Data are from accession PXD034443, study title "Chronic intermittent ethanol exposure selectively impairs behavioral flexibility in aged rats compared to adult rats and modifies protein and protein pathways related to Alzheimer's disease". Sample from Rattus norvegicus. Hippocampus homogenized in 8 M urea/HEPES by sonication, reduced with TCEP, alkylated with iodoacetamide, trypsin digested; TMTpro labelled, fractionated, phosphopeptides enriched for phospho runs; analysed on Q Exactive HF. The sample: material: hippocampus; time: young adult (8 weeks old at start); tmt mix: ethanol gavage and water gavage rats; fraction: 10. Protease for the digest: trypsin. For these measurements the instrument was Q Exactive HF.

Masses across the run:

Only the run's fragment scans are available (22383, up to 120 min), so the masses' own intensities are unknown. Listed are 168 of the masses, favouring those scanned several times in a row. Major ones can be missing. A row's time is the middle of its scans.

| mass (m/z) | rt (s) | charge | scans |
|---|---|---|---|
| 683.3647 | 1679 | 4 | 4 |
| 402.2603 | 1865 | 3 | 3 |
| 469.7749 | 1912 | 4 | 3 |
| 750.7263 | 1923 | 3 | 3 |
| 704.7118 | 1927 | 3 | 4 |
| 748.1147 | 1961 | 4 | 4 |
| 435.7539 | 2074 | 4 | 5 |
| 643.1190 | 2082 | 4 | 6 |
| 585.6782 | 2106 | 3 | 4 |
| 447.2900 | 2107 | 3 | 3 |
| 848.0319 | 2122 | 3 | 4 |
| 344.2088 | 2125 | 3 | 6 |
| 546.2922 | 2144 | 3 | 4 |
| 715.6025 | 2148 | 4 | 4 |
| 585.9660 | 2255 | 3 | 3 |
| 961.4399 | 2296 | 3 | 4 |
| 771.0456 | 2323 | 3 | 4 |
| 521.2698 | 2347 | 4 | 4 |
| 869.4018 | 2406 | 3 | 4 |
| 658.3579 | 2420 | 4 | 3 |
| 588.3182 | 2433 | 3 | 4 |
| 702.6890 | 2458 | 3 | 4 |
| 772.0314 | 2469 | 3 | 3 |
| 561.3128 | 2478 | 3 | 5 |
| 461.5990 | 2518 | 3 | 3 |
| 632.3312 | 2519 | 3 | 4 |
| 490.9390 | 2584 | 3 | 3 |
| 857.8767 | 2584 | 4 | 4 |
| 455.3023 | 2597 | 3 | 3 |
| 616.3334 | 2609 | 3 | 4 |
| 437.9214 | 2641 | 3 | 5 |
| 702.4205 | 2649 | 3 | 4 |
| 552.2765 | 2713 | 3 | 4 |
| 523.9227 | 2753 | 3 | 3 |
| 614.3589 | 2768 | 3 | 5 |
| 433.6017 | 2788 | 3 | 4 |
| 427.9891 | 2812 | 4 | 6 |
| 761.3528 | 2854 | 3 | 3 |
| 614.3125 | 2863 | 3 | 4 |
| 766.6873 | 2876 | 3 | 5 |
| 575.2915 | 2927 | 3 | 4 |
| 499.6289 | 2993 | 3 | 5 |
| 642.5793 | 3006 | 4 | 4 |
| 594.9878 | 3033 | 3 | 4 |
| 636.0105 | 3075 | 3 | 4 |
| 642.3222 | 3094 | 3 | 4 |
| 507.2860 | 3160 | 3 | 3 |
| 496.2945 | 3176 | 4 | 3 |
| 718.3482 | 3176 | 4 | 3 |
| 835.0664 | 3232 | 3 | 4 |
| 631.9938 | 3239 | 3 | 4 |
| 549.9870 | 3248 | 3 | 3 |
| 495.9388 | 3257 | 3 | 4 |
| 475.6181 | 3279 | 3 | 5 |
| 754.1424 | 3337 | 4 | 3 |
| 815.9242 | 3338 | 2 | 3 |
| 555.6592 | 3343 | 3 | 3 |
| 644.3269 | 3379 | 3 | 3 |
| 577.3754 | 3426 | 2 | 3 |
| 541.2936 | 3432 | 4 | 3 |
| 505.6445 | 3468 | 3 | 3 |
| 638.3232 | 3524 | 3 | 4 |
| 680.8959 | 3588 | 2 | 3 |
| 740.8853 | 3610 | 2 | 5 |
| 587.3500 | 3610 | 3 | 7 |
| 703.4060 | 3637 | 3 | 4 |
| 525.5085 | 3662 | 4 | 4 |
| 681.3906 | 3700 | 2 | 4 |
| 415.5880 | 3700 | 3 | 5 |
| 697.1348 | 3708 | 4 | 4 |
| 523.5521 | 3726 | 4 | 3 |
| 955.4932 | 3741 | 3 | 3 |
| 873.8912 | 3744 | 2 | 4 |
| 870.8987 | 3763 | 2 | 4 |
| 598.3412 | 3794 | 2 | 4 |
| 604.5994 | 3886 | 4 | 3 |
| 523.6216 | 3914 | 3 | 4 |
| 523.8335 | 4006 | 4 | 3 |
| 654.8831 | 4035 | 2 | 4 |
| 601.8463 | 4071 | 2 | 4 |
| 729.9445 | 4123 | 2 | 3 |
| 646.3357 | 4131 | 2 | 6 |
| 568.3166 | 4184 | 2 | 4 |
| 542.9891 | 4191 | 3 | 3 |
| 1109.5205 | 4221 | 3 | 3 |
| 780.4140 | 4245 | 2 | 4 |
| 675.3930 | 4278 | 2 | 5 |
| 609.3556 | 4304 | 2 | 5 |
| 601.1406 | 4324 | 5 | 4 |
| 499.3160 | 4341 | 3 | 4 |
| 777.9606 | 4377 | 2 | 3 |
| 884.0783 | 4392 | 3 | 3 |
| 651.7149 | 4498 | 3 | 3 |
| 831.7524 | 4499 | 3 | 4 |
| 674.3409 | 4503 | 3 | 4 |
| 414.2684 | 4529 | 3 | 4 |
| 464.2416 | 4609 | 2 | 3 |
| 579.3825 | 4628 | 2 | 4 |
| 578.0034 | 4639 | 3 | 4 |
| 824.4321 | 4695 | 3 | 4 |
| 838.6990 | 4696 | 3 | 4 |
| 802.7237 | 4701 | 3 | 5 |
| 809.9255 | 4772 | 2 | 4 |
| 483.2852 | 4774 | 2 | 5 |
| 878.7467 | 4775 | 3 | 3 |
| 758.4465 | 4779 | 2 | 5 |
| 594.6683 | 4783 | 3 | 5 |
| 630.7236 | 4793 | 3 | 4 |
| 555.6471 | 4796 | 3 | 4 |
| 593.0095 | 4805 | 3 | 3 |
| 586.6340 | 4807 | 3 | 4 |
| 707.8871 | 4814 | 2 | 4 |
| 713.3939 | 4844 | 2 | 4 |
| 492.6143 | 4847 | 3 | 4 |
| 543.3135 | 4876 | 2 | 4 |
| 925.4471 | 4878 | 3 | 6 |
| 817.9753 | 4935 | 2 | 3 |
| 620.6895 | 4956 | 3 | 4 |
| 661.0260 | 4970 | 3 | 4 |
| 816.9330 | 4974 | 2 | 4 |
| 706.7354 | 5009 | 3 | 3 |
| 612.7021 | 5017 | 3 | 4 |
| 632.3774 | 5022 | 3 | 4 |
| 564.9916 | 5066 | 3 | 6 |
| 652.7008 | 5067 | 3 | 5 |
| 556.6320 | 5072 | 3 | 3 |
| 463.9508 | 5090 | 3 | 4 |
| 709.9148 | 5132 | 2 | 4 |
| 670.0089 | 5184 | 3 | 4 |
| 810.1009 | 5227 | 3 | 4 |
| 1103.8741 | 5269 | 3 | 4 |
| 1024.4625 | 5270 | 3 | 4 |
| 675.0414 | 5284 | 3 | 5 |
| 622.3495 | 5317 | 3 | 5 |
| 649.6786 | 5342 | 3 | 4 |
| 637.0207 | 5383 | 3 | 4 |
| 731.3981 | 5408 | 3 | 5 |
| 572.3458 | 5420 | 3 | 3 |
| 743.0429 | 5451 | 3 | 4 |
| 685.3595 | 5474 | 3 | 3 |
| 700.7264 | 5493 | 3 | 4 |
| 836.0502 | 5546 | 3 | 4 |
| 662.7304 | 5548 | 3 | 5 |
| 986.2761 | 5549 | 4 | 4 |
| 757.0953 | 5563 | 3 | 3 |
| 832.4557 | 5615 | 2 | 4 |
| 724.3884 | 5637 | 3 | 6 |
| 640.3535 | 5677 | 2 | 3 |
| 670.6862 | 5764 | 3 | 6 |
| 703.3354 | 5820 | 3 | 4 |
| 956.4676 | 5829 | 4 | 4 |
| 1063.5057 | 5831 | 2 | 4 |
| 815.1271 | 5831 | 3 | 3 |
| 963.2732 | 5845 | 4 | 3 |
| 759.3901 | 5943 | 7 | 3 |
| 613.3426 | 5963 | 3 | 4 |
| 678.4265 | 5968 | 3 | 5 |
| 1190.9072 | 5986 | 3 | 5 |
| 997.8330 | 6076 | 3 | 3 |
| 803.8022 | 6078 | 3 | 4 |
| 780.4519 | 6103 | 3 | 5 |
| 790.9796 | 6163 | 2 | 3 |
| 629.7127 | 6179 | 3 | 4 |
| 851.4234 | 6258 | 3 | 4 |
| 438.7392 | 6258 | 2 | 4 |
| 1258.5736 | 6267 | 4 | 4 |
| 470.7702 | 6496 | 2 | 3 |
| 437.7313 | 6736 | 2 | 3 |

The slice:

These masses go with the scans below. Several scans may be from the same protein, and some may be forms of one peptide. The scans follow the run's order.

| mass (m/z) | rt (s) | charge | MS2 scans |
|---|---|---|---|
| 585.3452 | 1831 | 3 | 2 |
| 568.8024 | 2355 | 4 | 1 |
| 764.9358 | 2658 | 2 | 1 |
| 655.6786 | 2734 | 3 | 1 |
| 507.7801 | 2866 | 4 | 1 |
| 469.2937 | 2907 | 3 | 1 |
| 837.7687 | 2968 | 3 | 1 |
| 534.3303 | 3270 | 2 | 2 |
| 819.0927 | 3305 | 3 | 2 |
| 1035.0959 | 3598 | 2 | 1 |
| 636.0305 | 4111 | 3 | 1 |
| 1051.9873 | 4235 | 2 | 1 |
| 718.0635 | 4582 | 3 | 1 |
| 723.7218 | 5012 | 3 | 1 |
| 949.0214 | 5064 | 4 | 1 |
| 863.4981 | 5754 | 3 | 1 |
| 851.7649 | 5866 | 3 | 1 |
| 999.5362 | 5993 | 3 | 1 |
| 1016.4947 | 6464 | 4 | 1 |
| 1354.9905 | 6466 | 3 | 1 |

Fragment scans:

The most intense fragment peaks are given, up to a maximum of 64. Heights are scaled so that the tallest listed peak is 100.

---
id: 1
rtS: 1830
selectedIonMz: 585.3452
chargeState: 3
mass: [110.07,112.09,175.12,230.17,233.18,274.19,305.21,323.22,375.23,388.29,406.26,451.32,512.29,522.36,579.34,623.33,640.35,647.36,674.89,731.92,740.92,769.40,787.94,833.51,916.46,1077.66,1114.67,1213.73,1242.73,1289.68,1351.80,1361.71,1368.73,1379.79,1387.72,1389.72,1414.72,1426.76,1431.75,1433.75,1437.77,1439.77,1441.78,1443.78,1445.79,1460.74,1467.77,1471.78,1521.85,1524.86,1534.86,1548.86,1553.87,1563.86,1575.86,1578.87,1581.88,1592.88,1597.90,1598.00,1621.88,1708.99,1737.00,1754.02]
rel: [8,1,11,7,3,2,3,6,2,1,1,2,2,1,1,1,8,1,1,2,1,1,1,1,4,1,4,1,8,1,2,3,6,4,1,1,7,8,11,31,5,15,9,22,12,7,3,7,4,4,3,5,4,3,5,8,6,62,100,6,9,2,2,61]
Ranked matches:
* (+304.21)-TK(+304.21)FEQHTVR 90%
Peak labels:
175.12  y1 +R
274.19  y2 +V
375.23  y3 +T
512.29  y4 +H
640.35  y5 +Q
769.40  y6 +E
916.46  y7 +F
674.89  y8 2+ +K(+304.21)
406.26  b1 +(+304.21)-T
1114.67  b4 +K(+304.21)FE
1242.73  b5 +Q
1379.79  b6 +H
740.92  b7 2+ +T
623.33  y5-NH3
731.92  b7-H2O 2+
1351.80  a6
579.34  parent-H2O 3+
1754.02  parent
110.07  immonium H
112.09  immonium R-NH3
305.21  cleaved tag

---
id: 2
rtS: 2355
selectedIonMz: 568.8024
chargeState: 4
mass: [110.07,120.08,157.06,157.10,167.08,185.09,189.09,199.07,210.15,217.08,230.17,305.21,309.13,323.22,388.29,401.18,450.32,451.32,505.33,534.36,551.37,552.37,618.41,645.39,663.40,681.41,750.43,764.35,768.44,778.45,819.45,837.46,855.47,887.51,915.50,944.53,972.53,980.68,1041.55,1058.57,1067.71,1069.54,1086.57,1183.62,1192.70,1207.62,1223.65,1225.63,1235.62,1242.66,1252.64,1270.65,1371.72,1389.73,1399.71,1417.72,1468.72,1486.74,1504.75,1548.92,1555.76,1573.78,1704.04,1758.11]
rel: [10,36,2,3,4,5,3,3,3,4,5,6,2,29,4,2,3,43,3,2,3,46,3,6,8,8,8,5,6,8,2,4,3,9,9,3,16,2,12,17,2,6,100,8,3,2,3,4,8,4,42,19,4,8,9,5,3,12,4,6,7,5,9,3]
Ranked matches:
* (+304.21)-ISLC(+57.02)HGNPSFSSETK(+304.21) 99%
Peak labels:
451.32  y1 +K(+304.21)
552.37  y2 +T
681.41  y3 +E
768.44  y4 +S
855.47  y5 +S
505.33  b2 +(+304.21)-IS
618.41  b3 +L
778.45  b4 +C(+57.02)
915.50  b5 +H
972.53  b6 +G
1086.57  b7 +N
1183.62  b8 +P
1270.65  b9 +S
1417.72  b10 +F
1504.75  b11 +S
534.36  y2-H2O
663.40  y3-H2O
750.43  y4-H2O
837.46  y5-H2O
1069.54  b7-NH3
1252.64  b9-H2O
1399.71  b10-H2O
1486.74  b11-H2O
1573.78  b12-H2O
887.51  a5
944.53  a6
1058.57  a7
1242.66  a9
1389.73  a10
157.10  internal-PS-CO
167.08  internal-PS-H2O
185.09  internal-PS
189.09  internal-SE-CO
199.07  internal-SE-H2O
217.08  internal-SE
309.13  internal-HGN
110.07  immonium H
120.08  immonium F
305.21  cleaved tag

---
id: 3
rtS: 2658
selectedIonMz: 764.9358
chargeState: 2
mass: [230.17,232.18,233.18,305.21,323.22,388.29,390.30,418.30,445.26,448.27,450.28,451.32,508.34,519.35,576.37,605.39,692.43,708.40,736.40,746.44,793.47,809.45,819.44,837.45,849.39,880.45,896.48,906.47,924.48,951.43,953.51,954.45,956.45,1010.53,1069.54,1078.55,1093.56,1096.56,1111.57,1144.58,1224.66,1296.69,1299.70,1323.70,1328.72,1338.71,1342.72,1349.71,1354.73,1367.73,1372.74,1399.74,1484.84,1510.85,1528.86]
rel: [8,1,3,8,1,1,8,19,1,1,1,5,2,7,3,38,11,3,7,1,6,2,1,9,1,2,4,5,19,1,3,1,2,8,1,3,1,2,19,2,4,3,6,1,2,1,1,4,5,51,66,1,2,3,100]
Ranked matches:
* (+304.21)-ITGC(+57.02)TSPGK(+304.21) 99%
Peak labels:
451.32  y1 +K(+304.21)
508.34  y2 +G
605.39  y3 +P
692.43  y4 +S
793.47  y5 +T
953.51  y6 +C(+57.02)
1010.53  y7 +G
1111.57  y8 +T
418.30  b1 +(+304.21)-I
519.35  b2 +T
576.37  b3 +G
736.40  b4 +C(+57.02)
837.45  b5 +T
924.48  b6 +S
1078.55  b8 +PG
1093.56  y8-H2O
819.44  b5-H2O
906.47  b6-H2O
390.30  a1
708.40  a4
809.45  a5
896.48  a6
1528.86  parent
305.21  cleaved tag

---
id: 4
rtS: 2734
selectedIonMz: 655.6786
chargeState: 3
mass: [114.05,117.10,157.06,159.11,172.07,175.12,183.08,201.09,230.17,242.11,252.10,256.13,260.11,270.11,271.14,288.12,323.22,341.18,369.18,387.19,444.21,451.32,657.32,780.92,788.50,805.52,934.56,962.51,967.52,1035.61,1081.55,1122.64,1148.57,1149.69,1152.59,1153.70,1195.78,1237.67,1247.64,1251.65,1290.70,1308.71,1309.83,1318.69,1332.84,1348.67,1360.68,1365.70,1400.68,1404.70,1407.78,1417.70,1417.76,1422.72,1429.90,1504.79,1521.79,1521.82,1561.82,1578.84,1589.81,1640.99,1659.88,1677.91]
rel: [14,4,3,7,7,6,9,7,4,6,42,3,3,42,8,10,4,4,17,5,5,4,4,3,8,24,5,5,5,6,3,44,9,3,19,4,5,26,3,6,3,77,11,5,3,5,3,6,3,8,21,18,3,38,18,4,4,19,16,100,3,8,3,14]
Ranked matches:
* (+42.01)-ASSVGNVADSTEPTK(+304.21)R 99%
Peak labels:
175.12  y1 +R
805.52  y4 +PTK(+304.21)
934.56  y5 +E
1035.61  y6 +T
1122.64  y7 +S
1237.67  y8 +D
1308.71  y9 +A
1407.78  y10 +V
1521.82  y11 +N
1578.84  y12 +G
1677.91  y13 +V
114.05  b1 +(+42.01)-A
201.09  b2 +S
288.12  b3 +S
387.19  b4 +V
444.21  b5 +G
657.32  b7 +NV
788.50  y4-NH3
1290.70  y9-H2O
1504.79  y11-NH3
1561.82  y12-NH3
780.92  y12-H2O 2+
183.08  b2-H2O
270.11  b3-H2O
369.18  b4-H2O
172.07  internal-GN
271.14  internal-VGN

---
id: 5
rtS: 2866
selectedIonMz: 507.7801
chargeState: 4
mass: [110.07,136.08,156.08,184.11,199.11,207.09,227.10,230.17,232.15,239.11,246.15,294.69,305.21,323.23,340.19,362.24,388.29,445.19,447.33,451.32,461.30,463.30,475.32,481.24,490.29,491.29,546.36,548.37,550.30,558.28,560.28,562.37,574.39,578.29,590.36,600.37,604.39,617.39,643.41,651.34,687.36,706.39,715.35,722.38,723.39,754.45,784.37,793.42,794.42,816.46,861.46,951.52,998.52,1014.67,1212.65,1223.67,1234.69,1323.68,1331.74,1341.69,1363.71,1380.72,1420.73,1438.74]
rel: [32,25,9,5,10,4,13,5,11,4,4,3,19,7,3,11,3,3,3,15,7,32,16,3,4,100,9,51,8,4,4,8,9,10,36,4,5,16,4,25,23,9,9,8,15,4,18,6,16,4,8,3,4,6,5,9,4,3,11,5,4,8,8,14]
Ranked matches: not identified

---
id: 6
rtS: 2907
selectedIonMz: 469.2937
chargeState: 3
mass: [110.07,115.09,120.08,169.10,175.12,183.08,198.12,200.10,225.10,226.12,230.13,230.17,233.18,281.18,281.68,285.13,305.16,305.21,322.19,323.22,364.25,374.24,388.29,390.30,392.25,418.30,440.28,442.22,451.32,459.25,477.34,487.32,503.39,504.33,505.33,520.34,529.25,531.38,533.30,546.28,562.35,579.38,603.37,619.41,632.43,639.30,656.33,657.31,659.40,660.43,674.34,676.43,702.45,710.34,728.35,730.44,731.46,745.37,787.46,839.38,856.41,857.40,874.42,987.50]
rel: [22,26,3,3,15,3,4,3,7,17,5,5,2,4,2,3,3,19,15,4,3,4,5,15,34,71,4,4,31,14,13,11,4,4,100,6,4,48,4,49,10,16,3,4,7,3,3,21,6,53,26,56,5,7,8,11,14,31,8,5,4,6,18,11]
Ranked matches:
* (+304.21)-SLPQPQK(+304.21) 98%
Peak labels:
451.32  y1 +K(+304.21)
579.38  y2 +Q
676.43  y3 +P
392.25  b1 +(+304.21)-S
505.33  b2 +L
730.44  b4 +PQ
562.35  y2-NH3
281.68  y2-NH3 2+
659.40  y3-NH3
787.46  y4-NH3
487.32  b2-H2O
364.25  a1
477.34  a2
702.45  a4
305.21  cleaved tag
Further peaks fit a co-eluting peptide: (+304.21)-LLEAQSHFR, 3+, precursor 468.94. Ions: y1 175.12, y2 322.19, y3 459.25, b2 531.38, y4 546.28, b3 660.43, y5 674.34, b4 731.46, y6 745.37, y7 874.42, y8 987.50

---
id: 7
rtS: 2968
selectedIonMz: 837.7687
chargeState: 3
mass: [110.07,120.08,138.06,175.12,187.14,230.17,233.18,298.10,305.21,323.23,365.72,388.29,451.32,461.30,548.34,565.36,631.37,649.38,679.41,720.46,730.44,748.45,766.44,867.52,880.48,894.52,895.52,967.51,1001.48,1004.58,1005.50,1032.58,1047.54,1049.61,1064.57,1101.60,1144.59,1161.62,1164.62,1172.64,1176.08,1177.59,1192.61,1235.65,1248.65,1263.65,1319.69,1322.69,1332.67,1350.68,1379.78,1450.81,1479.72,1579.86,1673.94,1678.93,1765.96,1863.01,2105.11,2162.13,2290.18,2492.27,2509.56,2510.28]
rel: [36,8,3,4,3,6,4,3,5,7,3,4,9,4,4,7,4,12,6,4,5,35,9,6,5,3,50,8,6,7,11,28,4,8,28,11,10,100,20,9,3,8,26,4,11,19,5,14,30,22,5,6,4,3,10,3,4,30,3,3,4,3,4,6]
Ranked matches:
* (+304.21)-GVSTVFHC(+57.02)ASPPSNSNNK(+304.21) 99%
Peak labels:
451.32  y1 +K(+304.21)
565.36  y2 +N
679.41  y3 +N
766.44  y4 +S
880.48  y5 +N
967.51  y6 +S
1064.57  y7 +P
1161.62  y8 +P
1248.65  y9 +S
1319.69  y10 +A
1479.72  y11 +C(+57.02)
461.30  b2 +(+304.21)-GV
548.34  b3 +S
649.38  b4 +T
748.45  b5 +V
895.52  b6 +F
1032.58  b7 +H
1192.61  b8 +C(+57.02)
1263.65  b9 +A
1350.68  b10 +S
1047.54  y7-NH3
1144.59  y8-NH3
631.37  b4-H2O
730.44  b5-H2O
1332.67  b10-H2O
720.46  a5
867.52  a6
1004.58  a7
1164.62  a8
1235.65  a9
1322.69  a10
298.10  internal-HC(+57.02)
110.07  immonium H
120.08  immonium F
305.21  cleaved tag

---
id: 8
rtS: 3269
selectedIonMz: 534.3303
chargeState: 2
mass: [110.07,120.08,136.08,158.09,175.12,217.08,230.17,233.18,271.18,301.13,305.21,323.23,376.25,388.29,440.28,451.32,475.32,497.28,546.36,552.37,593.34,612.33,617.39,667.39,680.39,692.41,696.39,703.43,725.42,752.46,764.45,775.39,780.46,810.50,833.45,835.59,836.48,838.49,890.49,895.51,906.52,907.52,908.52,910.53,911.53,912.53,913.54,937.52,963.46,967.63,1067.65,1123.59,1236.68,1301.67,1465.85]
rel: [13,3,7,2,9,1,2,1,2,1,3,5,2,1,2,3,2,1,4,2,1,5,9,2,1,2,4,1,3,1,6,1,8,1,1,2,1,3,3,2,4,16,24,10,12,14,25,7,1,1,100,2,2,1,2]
Ranked matches:
* (+304.21)-AVAAYLR 90%
Peak labels:
175.12  y1 +R
593.34  y5
692.41  y6 +V
376.25  b1 +(+304.21)-A
475.32  b2 +V
546.36  b3 +A
617.39  b4 +A
780.46  b5 +Y
158.09  y1-NH3
271.18  y2-NH3
752.46  a5
1067.65  parent
136.08  immonium Y
305.21  cleaved tag

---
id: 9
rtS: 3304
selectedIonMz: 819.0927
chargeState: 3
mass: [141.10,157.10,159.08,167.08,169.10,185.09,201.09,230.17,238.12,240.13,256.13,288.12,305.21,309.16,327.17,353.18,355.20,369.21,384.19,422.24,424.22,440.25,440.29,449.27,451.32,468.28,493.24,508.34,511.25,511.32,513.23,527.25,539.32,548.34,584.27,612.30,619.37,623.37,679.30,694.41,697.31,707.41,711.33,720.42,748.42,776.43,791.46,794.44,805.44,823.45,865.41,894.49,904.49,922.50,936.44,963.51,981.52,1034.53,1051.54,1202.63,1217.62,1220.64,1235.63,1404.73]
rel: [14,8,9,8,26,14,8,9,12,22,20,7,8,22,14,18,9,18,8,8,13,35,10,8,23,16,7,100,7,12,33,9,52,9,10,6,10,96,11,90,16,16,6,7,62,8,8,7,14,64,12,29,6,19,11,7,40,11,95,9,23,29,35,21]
Ranked matches:
* VPSALAPASQEPSPAASAEADGK(+304.21) 98%
Peak labels:
451.32  y1 +K(+304.21)
508.34  y2 +G
623.37  y3 +D
694.41  y4 +A
823.45  y5 +E
894.49  y6 +A
981.52  y7 +S
1220.64  y10 +PAA
1404.73  y12 +PS
355.20  b4
468.28  b5 +L
539.32  b6 +A
707.41  b8 +PA
794.44  b9 +S
922.50  b10 +Q
1051.54  b11 +E
1235.63  b13 +PS
805.44  y5-H2O
963.51  y7-H2O
1202.63  y10-H2O
776.43  b9-H2O
904.49  b10-H2O
1217.62  b13-H2O
440.29  a5
511.32  a6
141.10  internal-AP-CO
157.10  internal-PS-CO
159.08  internal-SA
167.08  internal-PS-H2O
169.10  internal-AP
185.09  internal-PS
201.09  internal-AE
238.12  internal-PSA-H2O
240.13  internal-APA
256.13  internal-PSA
288.12  internal-SAE
327.17  internal-APAS
353.18  internal-PSPA
369.21  internal-PSAL
384.19  internal-PASQ
424.22  internal-PSPAA
440.25  internal-PSALA
511.25  internal-PSPAAS
513.23  internal-PASQE
527.25  internal-PAASAE
305.21  cleaved tag

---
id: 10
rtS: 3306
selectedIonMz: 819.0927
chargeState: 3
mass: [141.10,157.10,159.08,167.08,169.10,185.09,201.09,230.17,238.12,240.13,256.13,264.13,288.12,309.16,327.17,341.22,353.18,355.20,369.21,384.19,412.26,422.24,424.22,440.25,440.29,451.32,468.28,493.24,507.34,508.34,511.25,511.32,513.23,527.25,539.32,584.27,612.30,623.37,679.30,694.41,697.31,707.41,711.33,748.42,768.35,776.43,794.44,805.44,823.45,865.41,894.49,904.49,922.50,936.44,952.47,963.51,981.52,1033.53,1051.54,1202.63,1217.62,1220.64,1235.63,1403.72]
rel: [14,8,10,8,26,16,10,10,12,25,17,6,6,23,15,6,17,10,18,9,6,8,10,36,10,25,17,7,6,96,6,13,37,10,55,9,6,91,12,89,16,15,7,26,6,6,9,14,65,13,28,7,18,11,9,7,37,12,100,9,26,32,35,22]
Same precursor as scan 9 and at about the same time. Shared peaks include scan 9's y1, y2, y3, y4, y5, y6, y7 and y10.
Ranked matches:
* VPSALAPASQEPSPAASAEADGK(+304.21) 98%
Peak labels:
451.32  y1 +K(+304.21)
508.34  y2 +G
623.37  y3 +D
694.41  y4 +A
823.45  y5 +E
894.49  y6 +A
981.52  y7 +S
1220.64  y10 +PAA
355.20  b4
468.28  b5 +L
539.32  b6 +A
707.41  b8 +PA
794.44  b9 +S
922.50  b10 +Q
1051.54  b11 +E
1235.63  b13 +PS
1403.72  b15 +PA
805.44  y5-H2O
963.51  y7-H2O
1202.63  y10-H2O
776.43  b9-H2O
904.49  b10-H2O
1033.53  b11-H2O
1217.62  b13-H2O
440.29  a5
511.32  a6
141.10  internal-AP-CO
157.10  internal-PS-CO
159.08  internal-SA
167.08  internal-PS-H2O
169.10  internal-AP
185.09  internal-PS
201.09  internal-AE
238.12  internal-PSA-H2O
240.13  internal-APA
256.13  internal-PSA
288.12  internal-SAE
327.17  internal-APAS
353.18  internal-PSPA
369.21  internal-PSAL
384.19  internal-PASQ
424.22  internal-PSPAA
440.25  internal-PSALA
511.25  internal-PSPAAS
513.23  internal-PASQE
527.25  internal-PAASAE

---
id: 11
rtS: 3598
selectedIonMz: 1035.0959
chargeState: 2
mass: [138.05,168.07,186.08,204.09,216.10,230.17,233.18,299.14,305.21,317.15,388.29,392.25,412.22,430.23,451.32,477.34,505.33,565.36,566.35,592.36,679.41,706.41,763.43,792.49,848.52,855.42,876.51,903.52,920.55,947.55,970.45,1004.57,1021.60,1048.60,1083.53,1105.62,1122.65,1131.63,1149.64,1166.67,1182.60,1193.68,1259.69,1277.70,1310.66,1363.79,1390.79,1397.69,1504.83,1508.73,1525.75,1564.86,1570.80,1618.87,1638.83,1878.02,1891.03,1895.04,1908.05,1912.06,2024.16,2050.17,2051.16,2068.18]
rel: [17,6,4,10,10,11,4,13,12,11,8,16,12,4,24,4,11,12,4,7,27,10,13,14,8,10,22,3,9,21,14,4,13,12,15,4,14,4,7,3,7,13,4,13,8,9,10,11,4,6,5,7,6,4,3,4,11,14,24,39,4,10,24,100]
Ranked matches:
* (+304.21)-SISNGLATTQINNK(+304.21) 99%
Peak labels:
451.32  y1 +K(+304.21)
565.36  y2 +N
679.41  y3 +N
792.49  y4 +I
920.55  y5 +Q
1021.60  y6 +T
1122.65  y7 +T
1193.68  y8 +A
1363.79  y10 +GL
1564.86  y12 +SN
392.25  b1 +(+304.21)-S
505.33  b2 +I
592.36  b3 +S
706.41  b4 +N
763.43  b5 +G
876.51  b6 +L
947.55  b7 +A
1048.60  b8 +T
1149.64  b9 +T
1277.70  b10 +Q
1390.79  b11 +I
1504.83  b12 +N
1618.87  b13 +N
903.52  y5-NH3
1004.57  y6-NH3
1105.62  y7-NH3
1131.63  b9-H2O
1259.69  b10-H2O
477.34  a2
848.52  a6
305.21  cleaved tag

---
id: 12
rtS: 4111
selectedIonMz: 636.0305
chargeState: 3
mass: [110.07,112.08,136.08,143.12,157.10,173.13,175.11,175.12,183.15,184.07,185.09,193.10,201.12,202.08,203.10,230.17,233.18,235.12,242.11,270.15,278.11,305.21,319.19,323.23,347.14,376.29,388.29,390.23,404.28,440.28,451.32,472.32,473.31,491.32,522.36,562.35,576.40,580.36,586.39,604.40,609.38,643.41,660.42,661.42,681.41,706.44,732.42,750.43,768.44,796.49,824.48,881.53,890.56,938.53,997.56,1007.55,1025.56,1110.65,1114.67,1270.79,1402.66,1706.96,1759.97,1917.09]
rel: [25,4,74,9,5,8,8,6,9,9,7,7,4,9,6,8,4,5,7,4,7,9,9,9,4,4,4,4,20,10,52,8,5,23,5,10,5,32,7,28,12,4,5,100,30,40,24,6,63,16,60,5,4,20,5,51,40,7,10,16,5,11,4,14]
Ranked matches:
* (+304.21)-VSLGYNSLSTEK(+304.21) 99%
Peak labels:
451.32  y1 +K(+304.21)
580.36  y2 +E
681.41  y3 +T
768.44  y4 +S
881.53  y5 +L
404.28  b1 +(+304.21)-V
491.32  b2 +S
604.40  b3 +L
661.42  b4 +G
824.48  b5 +Y
938.53  b6 +N
1025.56  b7 +S
562.35  y2-H2O
750.43  y4-H2O
473.31  b2-H2O
586.39  b3-H2O
643.41  b4-H2O
1007.55  b7-H2O
376.29  a1
576.40  a3
796.49  a5
997.56  a7
173.13  internal-SL-CO
184.07  internal-NS-H2O
201.12  internal-SL
202.08  internal-NS
278.11  internal-YN
136.08  immonium Y
305.21  cleaved tag

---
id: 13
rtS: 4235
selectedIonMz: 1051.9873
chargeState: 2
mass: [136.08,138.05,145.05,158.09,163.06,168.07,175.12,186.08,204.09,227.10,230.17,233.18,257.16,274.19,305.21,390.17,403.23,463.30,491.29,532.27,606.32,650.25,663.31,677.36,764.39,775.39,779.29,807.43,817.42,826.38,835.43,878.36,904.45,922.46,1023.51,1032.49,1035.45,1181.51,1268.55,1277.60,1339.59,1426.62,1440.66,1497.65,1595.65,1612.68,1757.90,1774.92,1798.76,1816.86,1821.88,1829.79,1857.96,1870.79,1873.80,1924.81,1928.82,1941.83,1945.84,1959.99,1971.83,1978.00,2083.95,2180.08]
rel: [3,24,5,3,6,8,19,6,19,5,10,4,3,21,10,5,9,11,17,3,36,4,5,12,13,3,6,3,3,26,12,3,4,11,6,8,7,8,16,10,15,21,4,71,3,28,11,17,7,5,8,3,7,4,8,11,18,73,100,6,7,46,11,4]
Ranked matches:
* (+304.21)-WDASASEPEYMEEVR 99%
Peak labels:
175.12  y1 +R
274.19  y2 +V
403.23  y3 +E
532.27  y4 +E
663.31  y5 +M
826.38  y6 +Y
1181.51  y9 +EPE
1268.55  y10 +S
1339.59  y11 +A
1426.62  y12 +S
1497.65  y13 +A
1612.68  y14 +D
491.29  b1 +(+304.21)-W
606.32  b2 +D
677.36  b3 +A
764.39  b4 +S
835.43  b5 +A
922.46  b6 +S
1277.60  b9 +EPE
1440.66  b10 +Y
1829.79  b13 +MEE
158.09  y1-NH3
257.16  y2-NH3
1035.45  y8-NH3
1595.65  y14-NH3
817.42  b5-H2O
904.45  b6-H2O
463.30  a1
807.43  a5
227.10  internal-EP
390.17  internal-PEY
650.25  internal-PEYME
779.29  internal-PEYMEE
136.08  immonium Y
305.21  cleaved tag

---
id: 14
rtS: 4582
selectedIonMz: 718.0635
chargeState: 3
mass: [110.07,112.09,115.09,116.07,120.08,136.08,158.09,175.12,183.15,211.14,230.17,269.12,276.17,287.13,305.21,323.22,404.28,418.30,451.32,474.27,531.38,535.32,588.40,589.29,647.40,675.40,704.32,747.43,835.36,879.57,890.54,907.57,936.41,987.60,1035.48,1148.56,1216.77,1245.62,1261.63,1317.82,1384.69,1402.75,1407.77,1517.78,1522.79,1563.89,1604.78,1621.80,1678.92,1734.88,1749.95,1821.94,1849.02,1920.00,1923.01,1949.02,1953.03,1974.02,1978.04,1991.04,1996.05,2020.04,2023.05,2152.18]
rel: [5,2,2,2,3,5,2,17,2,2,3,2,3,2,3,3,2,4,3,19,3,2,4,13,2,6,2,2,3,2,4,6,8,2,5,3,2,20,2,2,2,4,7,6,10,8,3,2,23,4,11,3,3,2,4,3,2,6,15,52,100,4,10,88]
Ranked matches:
* (+304.21)-LIGYRPLVTMDDAVER 99%
Peak labels:
175.12  y1 +R
474.27  y4 +AVE
589.29  y5 +D
704.32  y6 +D
835.36  y7 +M
936.41  y8 +T
1035.48  y9 +V
1148.56  y10 +L
1245.62  y11 +P
1621.80  y14 +GYR
1734.88  y15 +I
418.30  b1 +(+304.21)-L
531.38  b2 +I
588.40  b3 +G
907.57  b5 +YR
1216.77  b8 +PLV
1317.82  b9 +T
1563.89  b11 +MD
1678.92  b12 +D
1749.95  b13 +A
1849.02  b14 +V
158.09  y1-NH3
287.13  y2-NH3
1384.69  y12-NH3
1604.78  y14-NH3
890.54  b5-NH3
987.60  b6-NH3
879.57  a5
2152.18  parent
112.09  immonium R-NH3
136.08  immonium Y
305.21  cleaved tag

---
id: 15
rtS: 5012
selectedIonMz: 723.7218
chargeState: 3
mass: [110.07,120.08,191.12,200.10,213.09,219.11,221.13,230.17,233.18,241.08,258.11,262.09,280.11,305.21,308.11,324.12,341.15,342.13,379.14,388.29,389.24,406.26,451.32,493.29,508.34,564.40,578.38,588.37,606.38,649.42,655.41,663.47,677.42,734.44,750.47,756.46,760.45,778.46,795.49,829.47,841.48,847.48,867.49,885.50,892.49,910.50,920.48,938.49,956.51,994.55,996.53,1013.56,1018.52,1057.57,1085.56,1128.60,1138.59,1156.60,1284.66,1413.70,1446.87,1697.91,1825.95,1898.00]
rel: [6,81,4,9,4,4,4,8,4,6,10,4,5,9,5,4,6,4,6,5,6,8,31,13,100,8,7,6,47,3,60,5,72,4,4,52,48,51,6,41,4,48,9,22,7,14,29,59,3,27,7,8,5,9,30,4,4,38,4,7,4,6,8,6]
Ranked matches:
* (+304.21)-TSLATC(+57.02)FAQETFGK(+304.21) 99%
Peak labels:
451.32  y1 +K(+304.21)
508.34  y2 +G
655.41  y3 +F
756.46  y4 +T
885.50  y5 +E
1013.56  y6 +Q
406.26  b1 +(+304.21)-T
493.29  b2 +S
606.38  b3 +L
677.42  b4 +A
778.46  b5 +T
938.49  b6 +C(+57.02)
1085.56  b7 +F
1156.60  b8 +A
1284.66  b9 +Q
1413.70  b10 +E
867.49  y5-H2O
996.53  y6-NH3
588.37  b3-H2O
760.45  b5-H2O
920.48  b6-H2O
1138.59  b8-H2O
578.38  a3
649.42  a4
750.47  a5
910.50  a6
1057.57  a7
1128.60  a8
191.12  internal-FA-CO
200.10  internal-AQ
219.11  internal-FA
258.11  internal-QE
262.09  internal-TC(+57.02)
280.11  internal-C(+57.02)F-CO
308.11  internal-C(+57.02)F
379.14  internal-C(+57.02)FA
120.08  immonium F
305.21  cleaved tag

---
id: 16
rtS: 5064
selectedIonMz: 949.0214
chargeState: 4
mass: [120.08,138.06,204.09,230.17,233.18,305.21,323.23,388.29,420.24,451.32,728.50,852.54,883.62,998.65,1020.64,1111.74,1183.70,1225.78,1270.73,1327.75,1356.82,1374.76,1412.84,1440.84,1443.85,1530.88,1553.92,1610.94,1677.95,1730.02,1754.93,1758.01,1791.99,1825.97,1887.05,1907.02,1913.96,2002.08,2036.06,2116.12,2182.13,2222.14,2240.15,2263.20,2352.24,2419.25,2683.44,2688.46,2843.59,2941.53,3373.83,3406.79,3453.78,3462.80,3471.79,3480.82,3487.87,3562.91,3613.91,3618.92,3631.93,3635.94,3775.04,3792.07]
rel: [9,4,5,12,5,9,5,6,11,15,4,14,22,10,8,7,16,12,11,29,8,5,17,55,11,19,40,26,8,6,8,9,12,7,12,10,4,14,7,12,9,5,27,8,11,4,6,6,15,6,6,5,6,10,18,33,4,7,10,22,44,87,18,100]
Ranked matches:
* (+304.21)-DK(+304.21)PAYSGLLGFEDNFSSMNLDK(+304.21)K(+304.21) 99%
Peak labels:
451.32  y1 +K(+304.21)
883.62  y2 +K(+304.21)
998.65  y3 +D
1111.74  y4 +L
1225.78  y5 +N
1356.82  y6 +M
1443.85  y7 +S
1530.88  y8 +S
1677.95  y9 +F
1791.99  y10 +N
1907.02  y11 +D
2036.06  y12 +E
2240.15  y14 +GF
2941.53  y21
3373.83  y22 +K(+304.21)
420.24  b1 +(+304.21)-D
852.54  b2 +K(+304.21)
1020.64  b4 +PA
1183.70  b5 +Y
1270.73  b6 +S
1327.75  b7 +G
1440.84  b8 +L
1553.92  b9 +L
1610.94  b10 +G
1758.01  b11 +F
1887.05  b12 +E
2002.08  b13 +D
2116.12  b14 +N
2263.20  b15 +F
2222.14  y14-H2O
2419.25  b17-H2O
1412.84  a8
1730.02  a11
120.08  immonium F
305.21  cleaved tag

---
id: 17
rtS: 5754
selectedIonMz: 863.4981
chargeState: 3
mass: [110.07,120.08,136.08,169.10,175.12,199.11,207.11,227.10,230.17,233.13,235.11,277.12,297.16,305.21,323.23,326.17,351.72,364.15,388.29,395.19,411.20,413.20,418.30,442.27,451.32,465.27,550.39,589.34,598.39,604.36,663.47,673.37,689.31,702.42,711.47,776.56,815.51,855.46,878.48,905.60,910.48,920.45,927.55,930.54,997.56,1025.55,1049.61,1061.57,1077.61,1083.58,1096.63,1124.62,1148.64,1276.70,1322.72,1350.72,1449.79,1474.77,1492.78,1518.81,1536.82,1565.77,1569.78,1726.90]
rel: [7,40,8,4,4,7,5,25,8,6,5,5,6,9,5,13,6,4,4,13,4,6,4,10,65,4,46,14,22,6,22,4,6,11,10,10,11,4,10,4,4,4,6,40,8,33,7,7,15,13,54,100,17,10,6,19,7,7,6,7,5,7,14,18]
Ranked matches:
* NATGPRPALFVPEVSFELLVK(+304.21) 99%
Peak labels:
451.32  y1 +K(+304.21)
550.39  y2 +V
663.47  y3 +L
776.56  y4 +L
905.60  y5 +E
878.48  b9
1025.55  b10 +F
1124.62  b11 +V
1350.72  b13 +PE
1449.79  b14 +V
1536.82  b15 +S
1518.81  b15-H2O
997.56  a10
1096.63  a11
1322.72  a13
169.10  internal-PA
199.11  internal-PE-CO
207.11  internal-SF-CO
227.10  internal-PE
235.11  internal-SF
277.12  internal-FE
326.17  internal-VPE
364.15  internal-SFE
413.20  internal-PEVS
689.31  internal-PEVSFE
120.08  immonium F
305.21  cleaved tag

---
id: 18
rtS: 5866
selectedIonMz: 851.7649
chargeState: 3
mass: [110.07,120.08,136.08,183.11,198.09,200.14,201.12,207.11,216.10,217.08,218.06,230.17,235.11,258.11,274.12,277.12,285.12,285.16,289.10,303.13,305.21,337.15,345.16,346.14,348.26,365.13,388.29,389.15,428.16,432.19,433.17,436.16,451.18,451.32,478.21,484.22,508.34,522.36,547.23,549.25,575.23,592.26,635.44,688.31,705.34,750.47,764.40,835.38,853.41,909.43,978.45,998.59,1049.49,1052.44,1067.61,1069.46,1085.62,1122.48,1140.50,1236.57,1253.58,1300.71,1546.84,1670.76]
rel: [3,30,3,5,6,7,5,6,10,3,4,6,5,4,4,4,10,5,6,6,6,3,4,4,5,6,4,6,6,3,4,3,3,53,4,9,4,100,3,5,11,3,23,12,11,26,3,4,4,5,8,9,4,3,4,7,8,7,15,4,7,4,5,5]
Ranked matches:
* QVGC(+57.02)FLFGC(+57.02)AISQSFTDIAK(+304.21) 99%
Peak labels:
451.32  y1 +K(+304.21)
522.36  y2 +A
635.44  y3 +I
750.47  y4 +D
998.59  y6 +FT
1085.62  y7 +S
1300.71  y9 +SQ
285.16  b3 +QVG
592.26  b5 +C(+57.02)F
705.34  b6 +L
909.43  b8 +FG
1069.46  b9 +C(+57.02)
1140.50  b10 +A
1253.58  b11 +I
1067.61  y7-H2O
428.16  b4-NH3
575.23  b5-NH3
688.31  b6-NH3
835.38  b7-NH3
1122.48  b10-H2O
200.14  a2
183.11  internal-IS-H2O
198.09  internal-SQ-H2O
201.12  internal-IS
207.11  internal-SF-CO
216.10  internal-SQ
217.08  internal-TD
218.06  internal-GC(+57.02)
235.11  internal-SF
285.12  internal-SQS-H2O
289.10  internal-GC(+57.02)A
303.13  internal-SQS
345.16  internal-C(+57.02)AI
365.13  internal-GC(+57.02)F
432.19  internal-C(+57.02)AIS
436.16  internal-FGC(+57.02)A
451.18  internal-SFTD
478.21  internal-GC(+57.02)FL
120.08  immonium F
305.21  cleaved tag

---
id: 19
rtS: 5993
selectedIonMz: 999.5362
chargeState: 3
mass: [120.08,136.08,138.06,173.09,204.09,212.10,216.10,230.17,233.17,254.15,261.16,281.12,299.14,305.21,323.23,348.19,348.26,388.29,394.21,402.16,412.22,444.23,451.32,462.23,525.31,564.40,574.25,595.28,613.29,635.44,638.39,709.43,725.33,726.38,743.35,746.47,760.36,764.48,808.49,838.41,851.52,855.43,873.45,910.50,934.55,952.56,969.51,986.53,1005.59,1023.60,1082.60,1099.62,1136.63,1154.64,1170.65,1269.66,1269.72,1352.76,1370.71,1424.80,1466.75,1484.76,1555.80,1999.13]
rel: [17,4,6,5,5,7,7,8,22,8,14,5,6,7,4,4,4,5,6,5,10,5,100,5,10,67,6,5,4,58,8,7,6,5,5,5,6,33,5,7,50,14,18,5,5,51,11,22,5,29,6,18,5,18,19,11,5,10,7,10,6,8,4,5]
Ranked matches:
* FISNPNSIILAVTAANTDMATSEALK(+304.21) 99%
Peak labels:
451.32  y1 +K(+304.21)
564.40  y2 +L
635.44  y3 +A
764.48  y4 +E
851.52  y5 +S
952.56  y6 +T
1023.60  y7 +A
1154.64  y8 +M
1269.66  y9 +D
1370.71  y10 +T
1484.76  y11 +N
1555.80  y12 +A
261.16  b2 +FI
348.19  b3 +S
462.23  b4 +N
760.36  b7 +PNS
873.45  b8 +I
986.53  b9 +I
1099.62  b10 +L
1170.65  b11 +A
1269.72  b12 +V
746.47  y4-H2O
934.55  y6-H2O
1005.59  y7-H2O
1136.63  y8-H2O
1466.75  y11-H2O
444.23  b4-H2O
855.43  b8-H2O
969.51  b9-NH3
1082.60  b10-NH3
1352.76  b13-H2O
233.17  a2
173.09  internal-TA
212.10  internal-NP
216.10  internal-NT
281.12  internal-SNP-H2O
299.14  internal-SNP
402.16  internal-ANTD
412.22  internal-ISNP
525.31  internal-PNSII
638.39  internal-PNSIIL
120.08  immonium F
305.21  cleaved tag

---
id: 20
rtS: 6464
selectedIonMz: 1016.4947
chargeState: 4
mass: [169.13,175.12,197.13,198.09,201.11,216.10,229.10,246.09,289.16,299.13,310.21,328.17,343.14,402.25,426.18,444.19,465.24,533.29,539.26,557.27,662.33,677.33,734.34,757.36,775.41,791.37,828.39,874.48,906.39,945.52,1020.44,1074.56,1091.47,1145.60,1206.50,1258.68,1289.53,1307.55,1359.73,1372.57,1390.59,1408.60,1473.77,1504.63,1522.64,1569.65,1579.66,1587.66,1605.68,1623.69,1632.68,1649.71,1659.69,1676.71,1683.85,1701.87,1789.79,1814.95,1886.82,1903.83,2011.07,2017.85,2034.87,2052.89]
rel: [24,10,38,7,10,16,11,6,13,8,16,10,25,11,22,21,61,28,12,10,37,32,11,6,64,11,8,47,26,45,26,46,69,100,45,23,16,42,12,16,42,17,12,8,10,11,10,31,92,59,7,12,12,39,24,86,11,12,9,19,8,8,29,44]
Ranked matches:
* (+304.21)-C(+57.02)PDGGDNADTTNTALNMPVIPMNTIAEAVIEMINR 99%
Peak labels:
175.12  y1 +R
289.16  y2 +N
402.25  y3 +I
533.29  y4 +M
662.33  y5 +E
775.41  y6 +I
874.48  y7 +V
945.52  y8 +A
1074.56  y9 +E
1145.60  y10 +A
1258.68  y11 +I
1359.73  y12 +T
1473.77  y13 +N
1701.87  y15 +PM
1814.95  y16 +I
2011.07  y18 +PV
465.24  b1 +(+304.21)-C(+57.02)
677.33  b3 +PD
734.34  b4 +G
791.37  b5 +G
906.39  b6 +D
1020.44  b7 +N
1091.47  b8 +A
1206.50  b9 +D
1307.55  b10 +T
1408.60  b11 +T
1522.64  b12 +N
1623.69  b13 +T
2052.89  b17
1683.85  y15-H2O
1289.53  b10-H2O
1390.59  b11-H2O
1504.63  b12-H2O
1605.68  b13-H2O
1676.71  b14-H2O
1789.79  b15-H2O
1903.83  b16-H2O
2034.87  b17-H2O
169.13  internal-PV-CO
197.13  internal-PV
198.09  internal-TN-H2O
201.11  internal-MP-CO
216.10  internal-TN
229.10  internal-MP
246.09  internal-NM
310.21  internal-PVI
328.17  internal-MPV
343.14  internal-NMP
444.19  internal-PMNT
557.27  internal-PMNTI

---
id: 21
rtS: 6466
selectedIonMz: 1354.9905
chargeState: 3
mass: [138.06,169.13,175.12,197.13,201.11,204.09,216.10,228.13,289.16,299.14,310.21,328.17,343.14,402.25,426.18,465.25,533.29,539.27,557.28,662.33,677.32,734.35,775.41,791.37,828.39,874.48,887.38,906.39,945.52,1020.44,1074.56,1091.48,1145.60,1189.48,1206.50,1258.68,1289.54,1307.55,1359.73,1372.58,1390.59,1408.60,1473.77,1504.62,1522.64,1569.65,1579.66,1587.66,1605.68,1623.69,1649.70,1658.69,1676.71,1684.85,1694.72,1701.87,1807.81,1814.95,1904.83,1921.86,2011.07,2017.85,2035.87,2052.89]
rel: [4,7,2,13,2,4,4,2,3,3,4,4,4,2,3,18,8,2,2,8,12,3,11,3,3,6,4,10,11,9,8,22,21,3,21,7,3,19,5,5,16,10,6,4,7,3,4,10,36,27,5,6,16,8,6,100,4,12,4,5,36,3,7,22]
The same neutral mass as scan 20, in a different charge state and at about the same time. Shared peaks include scan 20's y9, y10, y11, y12, y13, y15, y16 and y18.
Ranked matches:
* (+304.21)-C(+57.02)PDGGDNADTTNTALNMPVIPMNTIAEAVIEMINR 99%
Peak labels:
175.12  y1 +R
289.16  y2 +N
402.25  y3 +I
533.29  y4 +M
662.33  y5 +E
775.41  y6 +I
874.48  y7 +V
945.52  y8 +A
1074.56  y9 +E
1145.60  y10 +A
1258.68  y11 +I
1359.73  y12 +T
1473.77  y13 +N
1701.87  y15 +PM
1814.95  y16 +I
2011.07  y18 +PV
465.25  b1 +(+304.21)-C(+57.02)
677.32  b3 +PD
734.35  b4 +G
791.37  b5 +G
906.39  b6 +D
1020.44  b7 +N
1091.48  b8 +A
1206.50  b9 +D
1307.55  b10 +T
1408.60  b11 +T
1522.64  b12 +N
1623.69  b13 +T
1694.72  b14 +A
1807.81  b15 +L
1921.86  b16 +N
2052.89  b17 +M
1684.85  y15-NH3
1189.48  b9-NH3
1289.54  b10-H2O
1390.59  b11-H2O
1504.62  b12-H2O
1605.68  b13-H2O
1676.71  b14-H2O
1904.83  b16-NH3
2035.87  b17-NH3
169.13  internal-PV-CO
197.13  internal-PV
216.10  internal-TN
228.13  internal-LN
310.21  internal-PVI
328.17  internal-MPV
343.14  internal-NMP
557.28  internal-PMNTI

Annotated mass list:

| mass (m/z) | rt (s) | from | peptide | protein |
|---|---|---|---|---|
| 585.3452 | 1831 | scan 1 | (+304.21)-TK(+304.21)FEQHTVR | Mfn2 |
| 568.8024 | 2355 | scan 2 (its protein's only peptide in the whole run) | (+304.21)-ISLC(+57.02)HGNPSFSSETK(+304.21) | Mug1 (rests on one peptide) |
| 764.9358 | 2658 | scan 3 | (+304.21)-ITGC(+57.02)TSPGK(+304.21) | Cct4 |
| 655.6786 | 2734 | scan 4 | (+42.01)-ASSVGNVADSTEPTK(+304.21)R | a variant or close relative of Ogt |
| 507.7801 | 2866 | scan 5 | not assigned | - |
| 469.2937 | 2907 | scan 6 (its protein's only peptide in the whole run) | (+304.21)-SLPQPQK(+304.21) | Hpx (rests on one peptide) |
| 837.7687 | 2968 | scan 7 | (+304.21)-GVSTVFHC(+57.02)ASPPSNSNNK(+304.21) | Nsdhl |
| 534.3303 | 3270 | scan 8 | (+304.21)-AVAAYLR | Ogt |
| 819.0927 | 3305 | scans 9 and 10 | VPSALAPASQEPSPAASAEADGK(+304.21) | Dnm1l |
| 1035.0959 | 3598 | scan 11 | (+304.21)-SISNGLATTQINNK(+304.21) | Ogt |
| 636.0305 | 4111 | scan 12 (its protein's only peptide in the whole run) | (+304.21)-VSLGYNSLSTEK(+304.21) | Tlcd4 (rests on one peptide) |
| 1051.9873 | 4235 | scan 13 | (+304.21)-WDASASEPEYMEEVR | Mfn2 |
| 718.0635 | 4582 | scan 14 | (+304.21)-LIGYRPLVTMDDAVER | Nsdhl |
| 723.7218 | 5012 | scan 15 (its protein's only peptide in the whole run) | (+304.21)-TSLATC(+57.02)FAQETFGK(+304.21) | Rab28 (rests on one peptide) |
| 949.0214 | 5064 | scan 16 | (+304.21)-DK(+304.21)PAYSGLLGFEDNFSSMNLDK(+304.21)K(+304.21) | Ocrl |
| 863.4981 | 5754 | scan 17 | NATGPRPALFVPEVSFELLVK(+304.21) | Dnm1l |
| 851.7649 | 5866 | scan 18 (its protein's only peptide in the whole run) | QVGC(+57.02)FLFGC(+57.02)AISQSFTDIAK(+304.21) | Plpp3 (rests on one peptide) |
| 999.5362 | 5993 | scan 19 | FISNPNSIILAVTAANTDMATSEALK(+304.21) | Dnm1l |
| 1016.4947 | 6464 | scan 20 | (+304.21)-C(+57.02)PDGGDNADTTNTALNMPVIPMNTIAEAVIEMINR | Ogt |
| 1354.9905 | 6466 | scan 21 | (+304.21)-C(+57.02)PDGGDNADTTNTALNMPVIPMNTIAEAVIEMINR | Ogt |

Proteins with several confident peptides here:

- Scans 1 and 13: 2 peptides of Mitofusin-2 (Mfn2, Q8R500). These scans cover residues 260-274 and 356-364 of its 757 residues.
- Scans 4, 8, 11, 20 and 21: 4 peptides of UDP-N-acetylglucosamine--peptide N-acetylglucosaminyltransferase 110 kDa subunit (Ogt, P56558) or of its close relatives.
- Scans 7 and 14: 2 peptides of Sterol-4-alpha-carboxylate 3-dehydrogenase, decarboxylating (Nsdhl, Q5PPL3). These scans cover residues 86-103 and 335-350 of its 362 residues.
- Scans 9, 10, 17 and 19: 3 peptides of Dynamin-1-like protein (Dnm1l, O35303). These scans cover residues 186-211, 411-431 and 549-571 of its 755 residues.